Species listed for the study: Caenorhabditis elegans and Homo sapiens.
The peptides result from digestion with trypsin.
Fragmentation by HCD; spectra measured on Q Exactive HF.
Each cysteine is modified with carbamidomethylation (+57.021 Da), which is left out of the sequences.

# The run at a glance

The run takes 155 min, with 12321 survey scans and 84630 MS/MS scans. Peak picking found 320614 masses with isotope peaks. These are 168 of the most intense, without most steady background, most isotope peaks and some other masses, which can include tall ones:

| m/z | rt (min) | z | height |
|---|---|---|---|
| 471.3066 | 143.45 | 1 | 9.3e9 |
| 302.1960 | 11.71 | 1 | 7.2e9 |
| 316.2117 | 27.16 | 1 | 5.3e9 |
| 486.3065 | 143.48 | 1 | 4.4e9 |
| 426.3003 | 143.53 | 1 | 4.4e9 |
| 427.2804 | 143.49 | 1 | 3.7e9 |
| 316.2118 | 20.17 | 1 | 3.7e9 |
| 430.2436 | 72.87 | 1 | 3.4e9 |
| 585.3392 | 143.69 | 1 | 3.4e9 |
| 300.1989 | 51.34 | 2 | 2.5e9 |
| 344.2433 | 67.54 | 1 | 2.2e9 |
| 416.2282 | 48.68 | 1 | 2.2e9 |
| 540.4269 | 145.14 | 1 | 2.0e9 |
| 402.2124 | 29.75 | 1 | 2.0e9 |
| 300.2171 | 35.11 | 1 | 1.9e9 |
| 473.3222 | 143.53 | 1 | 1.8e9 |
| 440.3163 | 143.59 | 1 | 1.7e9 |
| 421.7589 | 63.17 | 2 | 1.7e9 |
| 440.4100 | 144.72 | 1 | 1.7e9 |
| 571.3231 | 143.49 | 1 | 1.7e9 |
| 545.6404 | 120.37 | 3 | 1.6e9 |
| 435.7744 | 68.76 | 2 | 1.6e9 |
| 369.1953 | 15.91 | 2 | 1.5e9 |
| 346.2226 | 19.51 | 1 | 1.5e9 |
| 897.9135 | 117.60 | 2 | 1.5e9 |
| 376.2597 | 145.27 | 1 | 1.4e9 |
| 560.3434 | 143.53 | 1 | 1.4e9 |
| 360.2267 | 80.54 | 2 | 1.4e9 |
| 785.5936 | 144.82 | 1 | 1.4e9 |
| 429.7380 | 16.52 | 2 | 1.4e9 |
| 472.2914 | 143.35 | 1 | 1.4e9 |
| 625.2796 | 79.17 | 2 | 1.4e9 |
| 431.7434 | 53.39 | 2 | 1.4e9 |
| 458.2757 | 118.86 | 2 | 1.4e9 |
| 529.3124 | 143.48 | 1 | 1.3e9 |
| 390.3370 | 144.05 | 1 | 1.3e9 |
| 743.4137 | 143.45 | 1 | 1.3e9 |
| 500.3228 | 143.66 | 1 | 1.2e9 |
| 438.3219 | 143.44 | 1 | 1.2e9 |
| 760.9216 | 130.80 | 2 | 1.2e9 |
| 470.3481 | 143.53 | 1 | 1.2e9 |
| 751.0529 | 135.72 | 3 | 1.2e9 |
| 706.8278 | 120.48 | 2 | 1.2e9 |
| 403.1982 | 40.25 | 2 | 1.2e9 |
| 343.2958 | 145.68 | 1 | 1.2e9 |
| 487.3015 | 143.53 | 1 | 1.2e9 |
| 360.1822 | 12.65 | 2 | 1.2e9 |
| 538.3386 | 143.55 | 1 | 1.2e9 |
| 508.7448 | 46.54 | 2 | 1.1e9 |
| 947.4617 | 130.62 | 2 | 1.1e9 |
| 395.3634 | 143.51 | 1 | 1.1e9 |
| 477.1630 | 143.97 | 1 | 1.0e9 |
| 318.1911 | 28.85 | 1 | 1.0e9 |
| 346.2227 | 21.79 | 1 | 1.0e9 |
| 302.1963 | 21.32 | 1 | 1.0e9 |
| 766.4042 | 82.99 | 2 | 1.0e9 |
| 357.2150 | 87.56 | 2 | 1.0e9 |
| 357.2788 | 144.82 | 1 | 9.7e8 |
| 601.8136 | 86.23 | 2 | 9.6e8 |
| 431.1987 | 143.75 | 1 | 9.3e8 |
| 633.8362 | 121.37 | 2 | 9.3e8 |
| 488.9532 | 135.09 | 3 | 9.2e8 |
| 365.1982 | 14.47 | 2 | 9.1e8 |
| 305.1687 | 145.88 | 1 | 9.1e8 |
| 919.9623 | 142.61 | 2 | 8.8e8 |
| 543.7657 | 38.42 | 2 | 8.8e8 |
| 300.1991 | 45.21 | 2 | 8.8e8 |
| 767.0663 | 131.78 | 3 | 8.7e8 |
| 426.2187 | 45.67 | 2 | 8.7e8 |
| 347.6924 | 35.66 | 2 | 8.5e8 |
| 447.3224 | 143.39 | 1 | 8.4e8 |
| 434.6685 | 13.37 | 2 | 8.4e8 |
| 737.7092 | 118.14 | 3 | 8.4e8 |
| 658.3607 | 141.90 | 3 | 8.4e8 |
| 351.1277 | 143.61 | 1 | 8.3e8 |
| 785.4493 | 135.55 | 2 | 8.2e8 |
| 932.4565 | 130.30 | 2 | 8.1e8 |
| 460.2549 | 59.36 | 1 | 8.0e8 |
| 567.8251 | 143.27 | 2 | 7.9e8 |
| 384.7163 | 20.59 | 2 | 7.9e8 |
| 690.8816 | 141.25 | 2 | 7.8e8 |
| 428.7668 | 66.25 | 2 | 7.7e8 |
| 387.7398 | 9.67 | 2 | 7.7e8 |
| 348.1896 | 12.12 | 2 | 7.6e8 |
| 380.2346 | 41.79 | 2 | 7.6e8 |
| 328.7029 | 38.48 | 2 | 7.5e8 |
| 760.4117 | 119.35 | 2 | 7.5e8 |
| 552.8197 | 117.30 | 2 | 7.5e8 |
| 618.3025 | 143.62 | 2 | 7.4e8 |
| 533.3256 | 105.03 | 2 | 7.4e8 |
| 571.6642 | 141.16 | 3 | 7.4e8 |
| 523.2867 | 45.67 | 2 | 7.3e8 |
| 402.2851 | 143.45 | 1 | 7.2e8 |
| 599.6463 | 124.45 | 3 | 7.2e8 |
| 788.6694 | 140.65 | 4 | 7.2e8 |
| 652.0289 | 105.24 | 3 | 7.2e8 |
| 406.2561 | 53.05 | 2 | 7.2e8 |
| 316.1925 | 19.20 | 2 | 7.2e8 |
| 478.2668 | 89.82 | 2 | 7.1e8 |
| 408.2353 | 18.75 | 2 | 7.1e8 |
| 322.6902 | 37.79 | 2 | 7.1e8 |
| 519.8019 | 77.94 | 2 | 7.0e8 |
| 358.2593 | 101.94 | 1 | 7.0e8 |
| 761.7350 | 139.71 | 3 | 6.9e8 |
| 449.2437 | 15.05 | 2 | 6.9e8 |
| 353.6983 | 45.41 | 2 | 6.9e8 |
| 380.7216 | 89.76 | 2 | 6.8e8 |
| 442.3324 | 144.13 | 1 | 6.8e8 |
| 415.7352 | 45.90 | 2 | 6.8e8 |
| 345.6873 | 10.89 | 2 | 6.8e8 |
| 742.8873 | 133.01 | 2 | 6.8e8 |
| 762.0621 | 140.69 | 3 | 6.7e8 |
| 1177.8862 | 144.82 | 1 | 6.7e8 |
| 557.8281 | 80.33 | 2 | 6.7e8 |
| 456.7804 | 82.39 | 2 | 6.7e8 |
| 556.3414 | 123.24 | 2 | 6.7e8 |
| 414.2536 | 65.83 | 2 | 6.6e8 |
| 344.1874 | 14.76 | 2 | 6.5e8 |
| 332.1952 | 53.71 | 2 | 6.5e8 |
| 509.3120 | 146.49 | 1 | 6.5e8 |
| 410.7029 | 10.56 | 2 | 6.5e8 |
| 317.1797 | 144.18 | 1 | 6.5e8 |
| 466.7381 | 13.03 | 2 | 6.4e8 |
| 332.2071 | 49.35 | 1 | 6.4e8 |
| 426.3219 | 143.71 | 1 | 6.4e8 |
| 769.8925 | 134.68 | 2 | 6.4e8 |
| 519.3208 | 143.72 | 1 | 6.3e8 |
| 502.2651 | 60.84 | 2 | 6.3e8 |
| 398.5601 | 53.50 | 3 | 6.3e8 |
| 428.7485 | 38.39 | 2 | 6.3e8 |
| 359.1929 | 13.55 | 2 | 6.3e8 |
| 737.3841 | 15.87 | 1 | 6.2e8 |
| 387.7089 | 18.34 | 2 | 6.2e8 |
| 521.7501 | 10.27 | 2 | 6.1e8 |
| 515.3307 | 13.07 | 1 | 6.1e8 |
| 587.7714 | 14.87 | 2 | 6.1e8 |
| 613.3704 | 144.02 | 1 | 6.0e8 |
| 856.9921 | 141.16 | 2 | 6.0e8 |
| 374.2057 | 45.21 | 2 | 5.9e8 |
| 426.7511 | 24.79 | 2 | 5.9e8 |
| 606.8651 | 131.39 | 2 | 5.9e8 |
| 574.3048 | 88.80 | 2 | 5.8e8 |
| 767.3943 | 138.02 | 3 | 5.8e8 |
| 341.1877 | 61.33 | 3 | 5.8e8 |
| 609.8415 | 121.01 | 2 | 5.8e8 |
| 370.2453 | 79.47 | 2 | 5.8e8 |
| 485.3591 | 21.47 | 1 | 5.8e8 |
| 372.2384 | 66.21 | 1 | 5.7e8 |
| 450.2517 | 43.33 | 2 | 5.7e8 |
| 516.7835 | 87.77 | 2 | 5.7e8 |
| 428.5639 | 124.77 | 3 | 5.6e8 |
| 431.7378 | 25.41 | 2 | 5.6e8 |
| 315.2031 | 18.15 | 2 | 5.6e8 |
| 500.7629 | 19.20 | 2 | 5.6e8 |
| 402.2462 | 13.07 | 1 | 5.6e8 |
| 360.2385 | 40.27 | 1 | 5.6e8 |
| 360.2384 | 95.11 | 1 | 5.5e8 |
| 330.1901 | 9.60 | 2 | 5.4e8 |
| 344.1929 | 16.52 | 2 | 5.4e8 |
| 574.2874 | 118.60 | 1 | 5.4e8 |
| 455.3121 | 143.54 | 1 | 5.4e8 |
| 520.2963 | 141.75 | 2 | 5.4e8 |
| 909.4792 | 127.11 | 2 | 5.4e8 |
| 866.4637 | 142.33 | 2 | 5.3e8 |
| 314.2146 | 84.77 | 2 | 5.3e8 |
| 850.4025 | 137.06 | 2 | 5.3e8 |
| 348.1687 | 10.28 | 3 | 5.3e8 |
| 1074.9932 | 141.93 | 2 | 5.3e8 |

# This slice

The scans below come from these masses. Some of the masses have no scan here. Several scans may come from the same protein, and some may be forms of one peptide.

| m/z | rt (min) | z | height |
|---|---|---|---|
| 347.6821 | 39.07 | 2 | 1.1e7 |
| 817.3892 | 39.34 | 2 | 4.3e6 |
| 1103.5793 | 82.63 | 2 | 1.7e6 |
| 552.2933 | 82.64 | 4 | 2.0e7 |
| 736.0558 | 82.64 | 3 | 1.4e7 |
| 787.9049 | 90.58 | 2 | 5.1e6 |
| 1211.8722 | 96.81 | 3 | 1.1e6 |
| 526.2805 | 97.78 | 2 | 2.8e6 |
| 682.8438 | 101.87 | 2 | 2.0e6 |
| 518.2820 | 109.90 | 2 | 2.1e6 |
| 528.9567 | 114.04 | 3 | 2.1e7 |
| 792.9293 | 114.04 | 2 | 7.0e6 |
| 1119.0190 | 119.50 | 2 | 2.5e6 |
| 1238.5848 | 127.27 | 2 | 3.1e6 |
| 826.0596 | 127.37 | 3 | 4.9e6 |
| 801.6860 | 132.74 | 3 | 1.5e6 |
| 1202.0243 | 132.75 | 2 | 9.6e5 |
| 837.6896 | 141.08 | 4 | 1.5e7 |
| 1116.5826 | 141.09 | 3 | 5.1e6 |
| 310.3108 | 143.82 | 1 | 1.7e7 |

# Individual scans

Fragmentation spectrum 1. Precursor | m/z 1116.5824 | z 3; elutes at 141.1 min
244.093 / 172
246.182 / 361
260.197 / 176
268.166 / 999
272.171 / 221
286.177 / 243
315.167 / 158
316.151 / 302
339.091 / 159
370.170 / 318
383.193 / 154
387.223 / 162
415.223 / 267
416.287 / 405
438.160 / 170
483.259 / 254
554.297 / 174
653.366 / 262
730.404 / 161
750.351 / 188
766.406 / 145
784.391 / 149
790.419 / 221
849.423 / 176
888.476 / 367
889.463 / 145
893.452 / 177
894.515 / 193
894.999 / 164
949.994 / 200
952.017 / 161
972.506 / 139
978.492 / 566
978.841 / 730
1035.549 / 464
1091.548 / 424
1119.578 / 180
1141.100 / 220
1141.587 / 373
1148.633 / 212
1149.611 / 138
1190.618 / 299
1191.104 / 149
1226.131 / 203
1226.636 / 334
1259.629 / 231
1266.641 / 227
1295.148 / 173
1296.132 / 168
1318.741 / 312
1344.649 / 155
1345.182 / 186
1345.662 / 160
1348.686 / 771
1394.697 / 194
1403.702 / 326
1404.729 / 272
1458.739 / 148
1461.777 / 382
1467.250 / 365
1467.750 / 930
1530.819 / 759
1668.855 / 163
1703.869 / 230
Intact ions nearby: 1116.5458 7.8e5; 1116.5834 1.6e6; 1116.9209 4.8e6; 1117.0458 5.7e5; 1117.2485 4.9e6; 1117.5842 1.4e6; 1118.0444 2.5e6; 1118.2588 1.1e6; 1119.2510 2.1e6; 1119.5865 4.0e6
Top candidate: VSVEPGSQIAVHSIEFHPDGLIFGTGAADAVVK
Conf.: high
Peaks accounted for:
y2+ 246.182
y4+ 416.287
y8+ 730.404
y10+ 888.476
y11+ 1035.549
y12+ 1148.633
y14+ 1318.741
y16+ 1530.819
y19++ 972.506
y22++ 1141.100
y23++ 1190.618
y24++ 1226.131
y29++ 1467.250
b3+ 286.177
b4+ 415.223
b8+ 784.391
b14+ 1404.729
y29-NH3++ 1458.739
b3-H2O+ 268.166
b21-H2O++ 1091.548
a4+ 387.223
int. SVE 316.151
int. PGSQ 370.170
int. VEPG 383.193
int. PGSQI 483.259
int. PGSQIA 554.297
y24++ M+1 1226.636
y29++ M+1 1467.750

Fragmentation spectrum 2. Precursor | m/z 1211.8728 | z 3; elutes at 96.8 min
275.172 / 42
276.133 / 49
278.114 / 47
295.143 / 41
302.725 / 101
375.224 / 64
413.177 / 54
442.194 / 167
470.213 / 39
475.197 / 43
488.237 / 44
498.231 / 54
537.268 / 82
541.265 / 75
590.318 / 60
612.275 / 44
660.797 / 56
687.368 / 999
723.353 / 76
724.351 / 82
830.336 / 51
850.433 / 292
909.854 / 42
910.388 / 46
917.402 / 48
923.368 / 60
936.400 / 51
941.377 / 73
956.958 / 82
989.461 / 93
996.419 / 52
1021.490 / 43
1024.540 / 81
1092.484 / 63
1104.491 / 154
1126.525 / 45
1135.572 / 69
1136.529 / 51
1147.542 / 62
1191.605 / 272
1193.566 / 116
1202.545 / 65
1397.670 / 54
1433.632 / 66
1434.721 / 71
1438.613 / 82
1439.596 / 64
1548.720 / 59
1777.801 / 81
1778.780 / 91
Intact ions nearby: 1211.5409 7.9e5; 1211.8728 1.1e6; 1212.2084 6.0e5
Top candidate: GYGYQGGGSNPSGQQGPVYDDN[Deamidated]GGQGGGGLYPSQEVK at M+1
Conf.: low
Close rivals: GYGYQGGGSNPSGQQGPVYDDNGGQGGGGLYPSQEVK at M+2 - very low
The extra dalton could be deamidation or an isotope peak.
Peaks accounted for, assuming the first:
y3+ 375.224
y5+ 590.318
y6+ 687.368
y7+ 850.433
y12+ 1191.605
y16+ 1548.720
y18+ 1778.780
b3+ 278.114
b10+ 941.377
b15+ 1438.613
b10-H2O+ 923.368
int. PSQE 442.194
int. PSGQQ 498.231
int. PSQEV 541.265

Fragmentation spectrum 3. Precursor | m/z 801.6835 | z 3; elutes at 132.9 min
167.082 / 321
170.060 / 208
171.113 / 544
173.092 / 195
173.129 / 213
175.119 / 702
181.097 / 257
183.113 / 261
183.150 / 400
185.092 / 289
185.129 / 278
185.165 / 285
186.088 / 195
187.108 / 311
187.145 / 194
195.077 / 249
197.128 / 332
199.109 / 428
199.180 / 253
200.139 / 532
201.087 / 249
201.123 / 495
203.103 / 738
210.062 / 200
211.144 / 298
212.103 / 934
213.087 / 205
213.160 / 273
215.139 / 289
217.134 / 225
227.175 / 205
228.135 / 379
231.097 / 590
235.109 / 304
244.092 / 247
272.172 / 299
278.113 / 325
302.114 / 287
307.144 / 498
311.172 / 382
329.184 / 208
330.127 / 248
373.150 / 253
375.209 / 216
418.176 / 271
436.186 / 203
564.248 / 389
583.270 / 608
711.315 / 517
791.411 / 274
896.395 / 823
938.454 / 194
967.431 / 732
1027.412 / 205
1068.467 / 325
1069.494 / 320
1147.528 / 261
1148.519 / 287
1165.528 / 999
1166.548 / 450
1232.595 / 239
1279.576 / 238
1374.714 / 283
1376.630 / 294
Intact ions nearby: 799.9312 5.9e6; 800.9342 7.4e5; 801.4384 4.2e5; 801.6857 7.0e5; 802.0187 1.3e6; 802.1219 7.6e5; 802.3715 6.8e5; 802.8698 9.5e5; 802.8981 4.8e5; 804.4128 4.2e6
Top candidate: TEWDAYNFPNPTAGQFQECK
Conf.: very high
Peaks accounted for:
y2+ 307.144
y3+ 436.186
y4+ 564.248
y5+ 711.315
y7+ 896.395
y8+ 967.431
y10+ 1165.528
y10++ 583.270
y11+ 1279.576
y12+ 1376.630
b2+ 231.097
b8+ 1027.412
y3-H2O+ 418.176
y10-H2O+ 1147.528
b2-H2O+ 213.087
a2+ 203.103
int. WDA 373.150

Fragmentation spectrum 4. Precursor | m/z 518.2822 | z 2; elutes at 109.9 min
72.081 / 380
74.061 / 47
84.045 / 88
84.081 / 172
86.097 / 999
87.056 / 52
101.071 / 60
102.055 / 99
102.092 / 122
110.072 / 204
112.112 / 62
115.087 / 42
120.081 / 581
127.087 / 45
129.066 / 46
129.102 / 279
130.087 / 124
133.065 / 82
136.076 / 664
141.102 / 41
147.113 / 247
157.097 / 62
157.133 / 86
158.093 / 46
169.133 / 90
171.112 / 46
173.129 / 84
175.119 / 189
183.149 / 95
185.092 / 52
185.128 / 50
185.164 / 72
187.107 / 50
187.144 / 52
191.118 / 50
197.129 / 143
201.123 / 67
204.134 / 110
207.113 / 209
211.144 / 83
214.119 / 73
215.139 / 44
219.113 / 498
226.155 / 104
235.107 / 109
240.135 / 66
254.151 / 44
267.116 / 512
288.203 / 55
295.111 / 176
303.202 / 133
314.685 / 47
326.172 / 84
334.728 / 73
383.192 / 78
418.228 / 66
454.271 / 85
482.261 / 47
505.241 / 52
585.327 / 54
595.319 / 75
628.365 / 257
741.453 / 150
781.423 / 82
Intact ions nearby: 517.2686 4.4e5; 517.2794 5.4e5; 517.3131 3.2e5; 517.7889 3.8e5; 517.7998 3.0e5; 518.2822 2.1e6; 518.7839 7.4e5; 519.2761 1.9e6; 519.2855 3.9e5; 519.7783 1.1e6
Top candidate: YMLPLDGVK
Conf.: very high
Peaks accounted for:
y1+ 147.113
y3+ 303.202
y4+ 418.228
y6+ 628.365
y6++ 314.685
y7+ 741.453
b2+ 295.111
b4+ 505.241
y1-H2O+ 129.102
y1-NH3+ 130.087
a2+ 267.116
int. GV 157.097
int. LP-CO 183.149
int. LP 211.144
int. PLD 326.172
int. PLDG 383.192
int. PLDGV 482.261
V immonium 72.081
K-NH3 immonium 84.081
L/I immonium 86.097
Y immonium 136.076

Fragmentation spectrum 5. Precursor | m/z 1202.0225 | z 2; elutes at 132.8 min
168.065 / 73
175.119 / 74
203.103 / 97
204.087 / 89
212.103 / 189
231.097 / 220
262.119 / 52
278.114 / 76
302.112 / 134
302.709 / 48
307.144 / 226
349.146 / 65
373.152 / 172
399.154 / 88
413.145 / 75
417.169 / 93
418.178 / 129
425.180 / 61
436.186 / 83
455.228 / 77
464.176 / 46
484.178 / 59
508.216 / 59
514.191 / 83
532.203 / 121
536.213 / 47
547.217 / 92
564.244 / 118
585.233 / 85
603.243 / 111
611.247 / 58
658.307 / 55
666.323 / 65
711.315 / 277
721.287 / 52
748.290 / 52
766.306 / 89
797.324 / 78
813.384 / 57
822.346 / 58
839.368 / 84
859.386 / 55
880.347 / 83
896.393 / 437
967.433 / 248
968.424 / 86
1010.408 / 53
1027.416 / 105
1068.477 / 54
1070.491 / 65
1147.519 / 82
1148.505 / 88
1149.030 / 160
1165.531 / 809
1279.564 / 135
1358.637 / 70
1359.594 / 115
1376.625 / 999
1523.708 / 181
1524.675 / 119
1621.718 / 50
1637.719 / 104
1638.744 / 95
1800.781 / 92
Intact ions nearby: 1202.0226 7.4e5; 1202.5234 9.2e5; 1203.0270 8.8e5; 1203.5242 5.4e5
Same neutral mass as scan 3, at another charge and at about the same time. The peaks in common include scan 3's y3+, y4+, y5+, y7+, y8+, y10+, y11+ and y12+.
Top candidate: TEWDAYNFPNPTAGQFQECK
Conf.: very high
Peaks accounted for:
y2+ 307.144
y3+ 436.186
y4+ 564.244
y5+ 711.315
y6+ 839.368
y7+ 896.393
y8+ 967.433
y9+ 1068.477
y10+ 1165.531
y11+ 1279.564
y12+ 1376.625
y13+ 1523.708
b2+ 231.097
b4+ 532.203
b5+ 603.243
b6+ 766.306
b7+ 880.347
b8+ 1027.416
y3-H2O+ 418.178
y4-NH3+ 547.217
y6-NH3+ 822.346
y10-H2O+ 1147.519
y10-NH3+ 1148.505
y12-NH3+ 1359.594
b4-H2O+ 514.191
b5-H2O+ 585.233
b6-H2O+ 748.290
a2+ 203.103
int. PN 212.103
int. NF 262.119
int. YN 278.114
int. WD 302.112
int. WDA 373.152
int. YNF 425.180
int. PTAGQ 455.228
int. DAYN 464.176
int. WDAY 536.213

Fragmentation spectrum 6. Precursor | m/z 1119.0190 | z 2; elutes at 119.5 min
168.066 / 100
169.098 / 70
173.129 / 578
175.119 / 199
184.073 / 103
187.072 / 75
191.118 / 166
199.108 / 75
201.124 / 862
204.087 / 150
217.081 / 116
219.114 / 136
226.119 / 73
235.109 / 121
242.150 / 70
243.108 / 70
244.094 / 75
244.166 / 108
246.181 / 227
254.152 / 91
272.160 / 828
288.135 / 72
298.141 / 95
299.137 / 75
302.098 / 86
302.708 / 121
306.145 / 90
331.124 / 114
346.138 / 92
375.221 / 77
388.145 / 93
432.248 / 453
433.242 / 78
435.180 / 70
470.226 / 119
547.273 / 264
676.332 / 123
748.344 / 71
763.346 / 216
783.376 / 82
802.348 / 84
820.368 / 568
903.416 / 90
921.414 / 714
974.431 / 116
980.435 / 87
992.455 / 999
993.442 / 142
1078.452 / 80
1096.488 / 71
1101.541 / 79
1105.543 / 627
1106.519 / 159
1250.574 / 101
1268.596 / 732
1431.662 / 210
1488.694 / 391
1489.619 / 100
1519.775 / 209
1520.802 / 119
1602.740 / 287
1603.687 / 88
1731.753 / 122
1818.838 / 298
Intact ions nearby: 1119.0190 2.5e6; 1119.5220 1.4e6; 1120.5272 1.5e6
Top candidate: SIAFSENGYYLATGSEDGEVK
Conf.: very high
Peaks accounted for:
y2+ 246.181
y3+ 375.221
y4+ 432.248
y5+ 547.273
y7+ 763.346
y8+ 820.368
y9+ 921.414
y10+ 992.455
y11+ 1105.543
y12+ 1268.596
y13+ 1431.662
y14+ 1488.694
y15+ 1602.740
y16+ 1731.753
b2+ 201.124
b3+ 272.160
y8-H2O+ 802.348
y9-H2O+ 903.416
y10-H2O+ 974.431
y12-H2O+ 1250.574
b3-H2O+ 254.152
a2+ 173.129
a3+ 244.166
int. GE 187.072
int. AF-CO 191.118
int. SE 217.081
int. AF 219.114
int. FS 235.109
int. EN 244.094
int. AFS-H2O 288.135
int. EDG 302.098
int. AFS 306.145
int. SEN 331.124
int. SENG 388.145

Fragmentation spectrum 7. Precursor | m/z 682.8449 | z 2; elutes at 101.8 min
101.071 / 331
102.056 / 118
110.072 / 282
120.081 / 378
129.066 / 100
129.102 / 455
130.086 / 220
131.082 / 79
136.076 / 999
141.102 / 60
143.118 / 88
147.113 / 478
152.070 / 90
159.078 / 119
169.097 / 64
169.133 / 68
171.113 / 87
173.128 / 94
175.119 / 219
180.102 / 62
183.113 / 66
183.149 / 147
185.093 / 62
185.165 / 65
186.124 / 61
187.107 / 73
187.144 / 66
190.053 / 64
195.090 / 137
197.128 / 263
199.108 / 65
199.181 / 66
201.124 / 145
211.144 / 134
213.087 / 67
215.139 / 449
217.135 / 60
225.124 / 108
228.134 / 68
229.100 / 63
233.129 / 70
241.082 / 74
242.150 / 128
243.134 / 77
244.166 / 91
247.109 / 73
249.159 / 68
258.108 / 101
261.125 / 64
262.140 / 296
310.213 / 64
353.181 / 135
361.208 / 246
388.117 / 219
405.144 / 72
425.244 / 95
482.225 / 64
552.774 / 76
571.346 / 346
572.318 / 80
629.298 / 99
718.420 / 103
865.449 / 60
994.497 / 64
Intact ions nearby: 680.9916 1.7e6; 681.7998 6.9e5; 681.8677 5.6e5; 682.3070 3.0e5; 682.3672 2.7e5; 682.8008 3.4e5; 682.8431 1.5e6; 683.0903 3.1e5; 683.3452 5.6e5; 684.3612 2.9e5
Top candidate: EIQEM[Oxidation]FPIVDK
Conf.: very high
Peaks accounted for:
y1+ 147.113
y2+ 262.140
y3+ 361.208
y5+ 571.346
y6+ 718.420
y7+ 865.449
y8+ 994.497
b2+ 243.134
y1-H2O+ 129.102
y1-NH3+ 130.086
y9-H2O++ 552.774
b2-H2O+ 225.124
b3-H2O+ 353.181
b4-H2O+ 482.225
a1+ 102.056
a2+ 215.139
int. PIV 310.213
int. QEM[Oxidation] 405.144
Q immonium 101.071
F immonium 120.081

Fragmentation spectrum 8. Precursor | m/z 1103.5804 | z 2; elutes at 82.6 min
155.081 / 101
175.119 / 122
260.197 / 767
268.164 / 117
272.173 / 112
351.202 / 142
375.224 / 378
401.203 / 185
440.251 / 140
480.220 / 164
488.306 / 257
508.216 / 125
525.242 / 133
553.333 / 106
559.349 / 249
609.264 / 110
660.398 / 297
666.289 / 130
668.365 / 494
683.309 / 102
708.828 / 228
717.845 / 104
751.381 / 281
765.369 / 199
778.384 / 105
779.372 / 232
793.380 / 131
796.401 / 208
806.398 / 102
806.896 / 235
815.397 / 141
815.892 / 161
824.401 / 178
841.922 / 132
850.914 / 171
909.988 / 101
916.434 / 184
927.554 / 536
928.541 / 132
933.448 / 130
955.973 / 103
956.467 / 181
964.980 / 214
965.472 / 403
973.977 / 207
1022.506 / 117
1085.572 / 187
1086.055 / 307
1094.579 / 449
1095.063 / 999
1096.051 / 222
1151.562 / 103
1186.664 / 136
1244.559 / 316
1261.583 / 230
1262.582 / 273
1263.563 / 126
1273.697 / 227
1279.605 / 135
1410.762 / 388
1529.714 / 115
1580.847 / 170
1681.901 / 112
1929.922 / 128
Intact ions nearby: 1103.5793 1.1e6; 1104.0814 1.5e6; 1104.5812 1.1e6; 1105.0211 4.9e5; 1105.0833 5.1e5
Top candidate: QTASHTGIHSTGTPGITALDIK
Conf.: very high
Peaks accounted for:
y2+ 260.197
y3+ 375.224
y4+ 488.306
y5+ 559.349
y6+ 660.398
y9+ 927.554
y12+ 1186.664
y13+ 1273.697
y14+ 1410.762
y16+ 1580.847
y17+ 1681.901
y18++ 909.988
b5+ 525.242
b7+ 683.309
b8+ 796.401
b9+ 933.448
b13+ 1279.605
b17++ 824.401
b20++ 973.977
b5-NH3+ 508.216
b6-NH3+ 609.264
b7-NH3+ 666.289
b8-H2O+ 778.384
b8-NH3+ 779.372
b9-NH3+ 916.434
b13-H2O+ 1261.583
b13-NH3+ 1262.582
b15-NH3++ 708.828
b16-NH3+ 1529.714
b16-NH3++ 765.369
b17-H2O++ 815.397
b17-NH3++ 815.892
b18-H2O++ 850.914
b20-NH3+ 1929.922
b20-H2O++ 964.980
b20-NH3++ 965.472
precursor-H2O++ 1094.579
precursor-NH3++ 1095.063
int. PG 155.081
int. PGI 268.164
int. TALD 401.203
int. PGITA 440.251
int. PGITAL 553.333

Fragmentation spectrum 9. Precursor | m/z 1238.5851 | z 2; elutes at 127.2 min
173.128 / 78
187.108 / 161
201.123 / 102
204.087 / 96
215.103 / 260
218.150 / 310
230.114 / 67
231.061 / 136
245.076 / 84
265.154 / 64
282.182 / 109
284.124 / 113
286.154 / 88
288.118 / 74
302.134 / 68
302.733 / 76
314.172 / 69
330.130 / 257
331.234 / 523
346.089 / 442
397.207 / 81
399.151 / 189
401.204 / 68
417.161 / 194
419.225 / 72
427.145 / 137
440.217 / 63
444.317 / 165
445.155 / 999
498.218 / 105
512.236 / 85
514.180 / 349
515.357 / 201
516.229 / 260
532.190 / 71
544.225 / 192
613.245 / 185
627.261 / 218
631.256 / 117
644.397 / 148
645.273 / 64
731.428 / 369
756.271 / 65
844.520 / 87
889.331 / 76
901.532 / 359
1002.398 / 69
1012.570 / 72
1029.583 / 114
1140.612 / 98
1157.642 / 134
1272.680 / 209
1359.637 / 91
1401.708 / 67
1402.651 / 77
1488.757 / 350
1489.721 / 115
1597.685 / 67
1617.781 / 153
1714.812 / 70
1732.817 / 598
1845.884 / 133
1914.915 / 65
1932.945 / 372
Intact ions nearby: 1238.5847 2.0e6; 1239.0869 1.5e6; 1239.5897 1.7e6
Top candidate: VDDDVSIDESEDQQGLSEAILAK
Conf.: very high
Peaks accounted for:
y2+ 218.150
y3+ 331.234
y4+ 444.317
y5+ 515.357
y6+ 644.397
y7+ 731.428
y8+ 844.520
y9+ 901.532
y10+ 1029.583
y11+ 1157.642
y12+ 1272.680
y13+ 1401.708
y14+ 1488.757
y15+ 1617.781
y16+ 1732.817
y17+ 1845.884
y18+ 1932.945
b2+ 215.103
b3+ 330.130
b4+ 445.155
b5+ 544.225
b6+ 631.256
y2-NH3+ 201.123
y10-NH3+ 1012.570
y11-NH3+ 1140.612
y16-H2O+ 1714.812
y18-H2O+ 1914.915
b4-H2O+ 427.145
b6-H2O+ 613.245
a2+ 187.108
a3+ 302.134
a4+ 417.161
a5+ 516.229
int. DD 231.061
int. DE 245.076
int. SEA 288.118
int. EAI 314.172
int. DDD 346.089
int. LSEA 401.204

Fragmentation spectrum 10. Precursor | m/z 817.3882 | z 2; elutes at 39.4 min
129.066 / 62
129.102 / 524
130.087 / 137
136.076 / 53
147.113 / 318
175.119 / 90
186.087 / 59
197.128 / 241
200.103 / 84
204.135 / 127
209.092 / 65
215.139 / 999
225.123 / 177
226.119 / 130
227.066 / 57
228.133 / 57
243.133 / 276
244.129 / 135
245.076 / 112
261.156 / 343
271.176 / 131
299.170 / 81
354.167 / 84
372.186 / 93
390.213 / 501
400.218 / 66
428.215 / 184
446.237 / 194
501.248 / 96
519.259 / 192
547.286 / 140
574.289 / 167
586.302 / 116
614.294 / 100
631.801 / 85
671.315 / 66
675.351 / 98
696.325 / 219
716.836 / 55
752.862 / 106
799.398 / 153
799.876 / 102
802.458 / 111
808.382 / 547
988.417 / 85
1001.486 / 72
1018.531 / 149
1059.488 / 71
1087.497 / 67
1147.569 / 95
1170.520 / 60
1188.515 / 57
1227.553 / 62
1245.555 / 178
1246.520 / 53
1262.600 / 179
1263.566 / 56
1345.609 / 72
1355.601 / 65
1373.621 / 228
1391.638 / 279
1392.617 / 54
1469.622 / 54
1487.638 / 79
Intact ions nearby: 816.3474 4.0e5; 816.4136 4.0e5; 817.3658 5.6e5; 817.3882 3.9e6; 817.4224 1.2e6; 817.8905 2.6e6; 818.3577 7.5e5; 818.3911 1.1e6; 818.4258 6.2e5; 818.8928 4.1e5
Top candidate: EIEDETDRVTGQNK
Conf.: very high
Peaks accounted for:
y1+ 147.113
y2+ 261.156
y4+ 446.237
y5+ 547.286
y7+ 802.458
y9+ 1018.531
y10+ 1147.569
y10++ 574.289
y11+ 1262.600
y11++ 631.801
y12+ 1391.638
y12++ 696.325
y13++ 752.862
b2+ 243.133
b8+ 988.417
b9+ 1087.497
b11+ 1245.555
b12+ 1373.621
b13+ 1487.638
y1-H2O+ 129.102
y1-NH3+ 130.087
y2-NH3+ 244.129
y3-NH3+ 372.186
y9-NH3+ 1001.486
y9-NH3++ 501.248
b2-H2O+ 225.123
b3-H2O+ 354.167
b10-H2O+ 1170.520
b11-H2O+ 1227.553
b12-H2O+ 1355.601
a2+ 215.139
precursor-H2O++ 808.382
int. GQ 186.087
int. ED-H2O 227.066
int. ED 245.076

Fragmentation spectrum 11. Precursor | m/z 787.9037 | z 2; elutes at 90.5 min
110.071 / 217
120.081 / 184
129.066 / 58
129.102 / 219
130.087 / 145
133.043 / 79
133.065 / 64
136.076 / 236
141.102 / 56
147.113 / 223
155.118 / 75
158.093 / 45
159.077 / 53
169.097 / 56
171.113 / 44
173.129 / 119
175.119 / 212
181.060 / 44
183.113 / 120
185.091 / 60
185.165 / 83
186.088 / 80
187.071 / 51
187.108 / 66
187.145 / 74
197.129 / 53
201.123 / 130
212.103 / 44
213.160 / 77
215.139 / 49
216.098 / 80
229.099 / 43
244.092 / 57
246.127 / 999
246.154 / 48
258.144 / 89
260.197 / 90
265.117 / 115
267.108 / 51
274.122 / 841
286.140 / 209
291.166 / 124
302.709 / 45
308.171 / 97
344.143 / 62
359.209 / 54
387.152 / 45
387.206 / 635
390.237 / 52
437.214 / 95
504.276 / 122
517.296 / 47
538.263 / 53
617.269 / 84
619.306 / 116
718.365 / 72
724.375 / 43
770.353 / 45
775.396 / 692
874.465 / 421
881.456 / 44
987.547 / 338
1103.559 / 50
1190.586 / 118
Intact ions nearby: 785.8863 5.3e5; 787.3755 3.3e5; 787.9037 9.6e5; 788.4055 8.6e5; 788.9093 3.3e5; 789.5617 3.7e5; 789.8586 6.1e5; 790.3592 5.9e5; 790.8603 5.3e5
Top candidate: ADVVSTDEQLEQLK
Conf.: high
Peaks accounted for:
y1+ 147.113
y2+ 260.197
y4+ 517.296
y9+ 1103.559
y10+ 1190.586
b2+ 187.071
b3+ 286.140
y1-H2O+ 129.102
y1-NH3+ 130.087
a2+ 159.077
a3+ 258.144

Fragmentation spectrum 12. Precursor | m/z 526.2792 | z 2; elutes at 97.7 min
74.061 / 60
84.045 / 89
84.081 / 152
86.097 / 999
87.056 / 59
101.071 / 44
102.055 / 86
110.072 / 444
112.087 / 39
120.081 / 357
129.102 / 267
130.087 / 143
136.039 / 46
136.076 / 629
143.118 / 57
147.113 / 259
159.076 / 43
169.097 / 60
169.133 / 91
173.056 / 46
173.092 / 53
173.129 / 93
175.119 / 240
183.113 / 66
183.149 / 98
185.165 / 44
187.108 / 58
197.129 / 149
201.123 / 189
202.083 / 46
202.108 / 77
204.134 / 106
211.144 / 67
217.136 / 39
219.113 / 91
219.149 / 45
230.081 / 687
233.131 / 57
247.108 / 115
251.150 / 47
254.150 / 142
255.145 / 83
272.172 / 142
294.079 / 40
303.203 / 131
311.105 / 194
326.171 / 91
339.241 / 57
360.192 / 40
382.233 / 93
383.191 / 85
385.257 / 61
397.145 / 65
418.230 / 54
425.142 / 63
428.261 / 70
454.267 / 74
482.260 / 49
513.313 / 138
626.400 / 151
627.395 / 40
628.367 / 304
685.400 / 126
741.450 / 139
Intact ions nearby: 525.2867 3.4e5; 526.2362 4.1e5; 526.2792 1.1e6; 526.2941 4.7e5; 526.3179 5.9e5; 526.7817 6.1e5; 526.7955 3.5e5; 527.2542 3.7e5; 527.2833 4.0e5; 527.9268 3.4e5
Compared with scan 4, the neutral mass is about 15.99 Da heavier. The peaks in common include that scan's y1+, y3+, y4+, y6+ and y7+. Shifted by that mass: that scan's b2+ to 311.105.
Top candidate: YM[Oxidation]LPLDGVK
Conf.: very high
Peaks accounted for:
y1+ 147.113
y3+ 303.203
y4+ 418.230
y6+ 628.367
y7+ 741.450
b2+ 311.105
y1-H2O+ 129.102
y1-NH3+ 130.087
b2-CH4SO+ 247.108
b3-CH4SO+ 360.192
int. PLD 326.171
int. PLDG 383.191
int. PLDGV 482.260
K-NH3 immonium 84.081
L/I immonium 86.097
Y immonium 136.076

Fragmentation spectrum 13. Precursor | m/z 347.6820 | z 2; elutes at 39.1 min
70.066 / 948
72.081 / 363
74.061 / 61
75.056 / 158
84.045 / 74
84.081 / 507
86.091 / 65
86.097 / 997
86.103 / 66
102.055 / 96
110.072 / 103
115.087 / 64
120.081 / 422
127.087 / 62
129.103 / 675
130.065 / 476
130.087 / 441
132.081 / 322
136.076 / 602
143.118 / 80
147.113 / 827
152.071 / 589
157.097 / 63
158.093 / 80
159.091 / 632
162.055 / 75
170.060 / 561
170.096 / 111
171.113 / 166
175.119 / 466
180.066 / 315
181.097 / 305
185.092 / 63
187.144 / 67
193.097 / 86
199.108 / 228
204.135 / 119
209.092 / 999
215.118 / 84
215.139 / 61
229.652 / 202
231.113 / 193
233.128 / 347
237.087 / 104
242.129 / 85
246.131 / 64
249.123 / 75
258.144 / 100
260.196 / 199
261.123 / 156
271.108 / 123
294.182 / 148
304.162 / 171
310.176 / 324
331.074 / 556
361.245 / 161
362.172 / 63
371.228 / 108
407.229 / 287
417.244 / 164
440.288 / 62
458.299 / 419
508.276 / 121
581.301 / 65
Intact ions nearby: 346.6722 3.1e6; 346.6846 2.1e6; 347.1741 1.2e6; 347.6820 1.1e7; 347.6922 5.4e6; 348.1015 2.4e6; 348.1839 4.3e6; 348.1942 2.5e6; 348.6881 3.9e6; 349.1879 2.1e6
Top candidate: unassigned

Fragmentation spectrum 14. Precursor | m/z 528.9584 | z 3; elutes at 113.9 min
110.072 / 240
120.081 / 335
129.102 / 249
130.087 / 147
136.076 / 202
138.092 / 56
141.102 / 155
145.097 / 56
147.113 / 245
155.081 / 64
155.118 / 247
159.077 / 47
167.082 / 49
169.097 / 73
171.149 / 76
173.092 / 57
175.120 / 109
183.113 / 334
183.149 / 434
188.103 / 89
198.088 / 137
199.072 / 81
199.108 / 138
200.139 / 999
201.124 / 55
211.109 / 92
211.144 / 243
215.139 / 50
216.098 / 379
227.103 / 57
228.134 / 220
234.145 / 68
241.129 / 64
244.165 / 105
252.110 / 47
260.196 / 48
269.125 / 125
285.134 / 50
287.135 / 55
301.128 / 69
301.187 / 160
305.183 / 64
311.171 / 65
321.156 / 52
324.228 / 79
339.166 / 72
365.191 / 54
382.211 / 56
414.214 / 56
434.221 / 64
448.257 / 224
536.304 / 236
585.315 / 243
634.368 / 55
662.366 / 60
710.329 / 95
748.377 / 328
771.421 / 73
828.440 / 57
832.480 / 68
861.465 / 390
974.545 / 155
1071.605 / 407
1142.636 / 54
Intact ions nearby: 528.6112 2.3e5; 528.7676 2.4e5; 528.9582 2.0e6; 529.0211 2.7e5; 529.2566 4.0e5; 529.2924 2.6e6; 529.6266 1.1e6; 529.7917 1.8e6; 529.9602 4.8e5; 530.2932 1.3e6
Top candidate: NLNTAPILYHFGPK
Conf.: very high
Peaks accounted for:
y1+ 147.113
y2+ 244.165
y3+ 301.187
y4+ 448.257
y5+ 585.315
y6+ 748.377
y7+ 861.465
y8+ 974.545
y9+ 1071.605
y9++ 536.304
y10+ 1142.636
b2+ 228.134
y1-H2O+ 129.102
y1-NH3+ 130.087
b2-NH3+ 211.109
a2+ 200.139
int. AP-CO 141.102
int. TA-CO 145.097
int. GP 155.081
int. AP 169.097
int. TA 173.092
int. PI-CO 183.149
int. NT-CO 188.103
int. NT-H2O 198.088
int. PI 211.144
int. NT 216.098
int. NTA-H2O 269.125
int. HF 285.134
int. NTA 287.135
int. YH 301.128
int. PIL 324.228
int. LYH 414.214
int. PILYHF 771.421
H immonium 110.072
F immonium 120.081
Y immonium 136.076

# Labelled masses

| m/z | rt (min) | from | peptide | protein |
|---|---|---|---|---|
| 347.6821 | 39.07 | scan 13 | unlabelled | - |
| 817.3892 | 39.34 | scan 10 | EIEDETDRVTGQNK | dyn-1 |
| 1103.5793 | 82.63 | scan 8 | QTASHTGIHSTGTPGITALDIK | prp-19 |
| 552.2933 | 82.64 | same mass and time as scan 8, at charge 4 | QTASHTGIHSTGTPGITALDIK | prp-19 |
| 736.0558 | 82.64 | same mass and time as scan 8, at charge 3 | QTASHTGIHSTGTPGITALDIK | prp-19 |
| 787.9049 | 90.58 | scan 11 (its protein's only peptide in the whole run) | ADVVSTDEQLEQLK | mlk-1 (rests on one peptide) |
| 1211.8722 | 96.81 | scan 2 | GYGYQGGGSNPSGQQGPVYDDN[Deamidated]GGQGGGGLYPSQEVK at M+1 (uncertain) | TPM domain-containing protein (A5Z2T9) |
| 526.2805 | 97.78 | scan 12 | YM[Oxidation]LPLDGVK | dyn-1 |
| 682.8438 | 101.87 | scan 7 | EIQEM[Oxidation]FPIVDK | tli-1 |
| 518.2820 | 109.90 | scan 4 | YMLPLDGVK | dyn-1 |
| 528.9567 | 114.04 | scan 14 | NLNTAPILYHFGPK | ZK686.3 |
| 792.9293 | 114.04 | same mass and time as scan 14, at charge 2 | NLNTAPILYHFGPK | ZK686.3 |
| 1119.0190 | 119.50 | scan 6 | SIAFSENGYYLATGSEDGEVK | prp-19 |
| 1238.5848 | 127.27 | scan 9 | VDDDVSIDESEDQQGLSEAILAK | prp-19 |
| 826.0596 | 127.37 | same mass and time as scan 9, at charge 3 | VDDDVSIDESEDQQGLSEAILAK | prp-19 |
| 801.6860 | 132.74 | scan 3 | TEWDAYNFPNPTAGQFQECK | TPM domain-containing protein (A5Z2T9) |
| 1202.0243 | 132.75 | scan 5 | TEWDAYNFPNPTAGQFQECK | TPM domain-containing protein (A5Z2T9) |
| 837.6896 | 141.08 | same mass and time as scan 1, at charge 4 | VSVEPGSQIAVHSIEFHPDGLIFGTGAADAVVK | prp-19 |
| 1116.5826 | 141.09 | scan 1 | VSVEPGSQIAVHSIEFHPDGLIFGTGAADAVVK | prp-19 |
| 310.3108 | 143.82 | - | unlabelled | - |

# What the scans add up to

- Scans 1, 6, 8 and 9: 4 peptides of Pre-mRNA-processing factor 19 (prp-19, Q10051). These scans cover residues 143-165, 199-220, 331-363 and 385-405 of its 492 residues.
- Scans 2, 3 and 5: 2 peptides of TPM domain-containing protein (CELE_F15B9.10, A5Z2T9). These scans cover residues 18-37 and 328-364 of its 373 residues.
- Scans 4, 10 and 12: 2 peptides of Dynamin (dyn-1, P39055). These scans cover residues 102-115 and 562-570 of its 830 residues.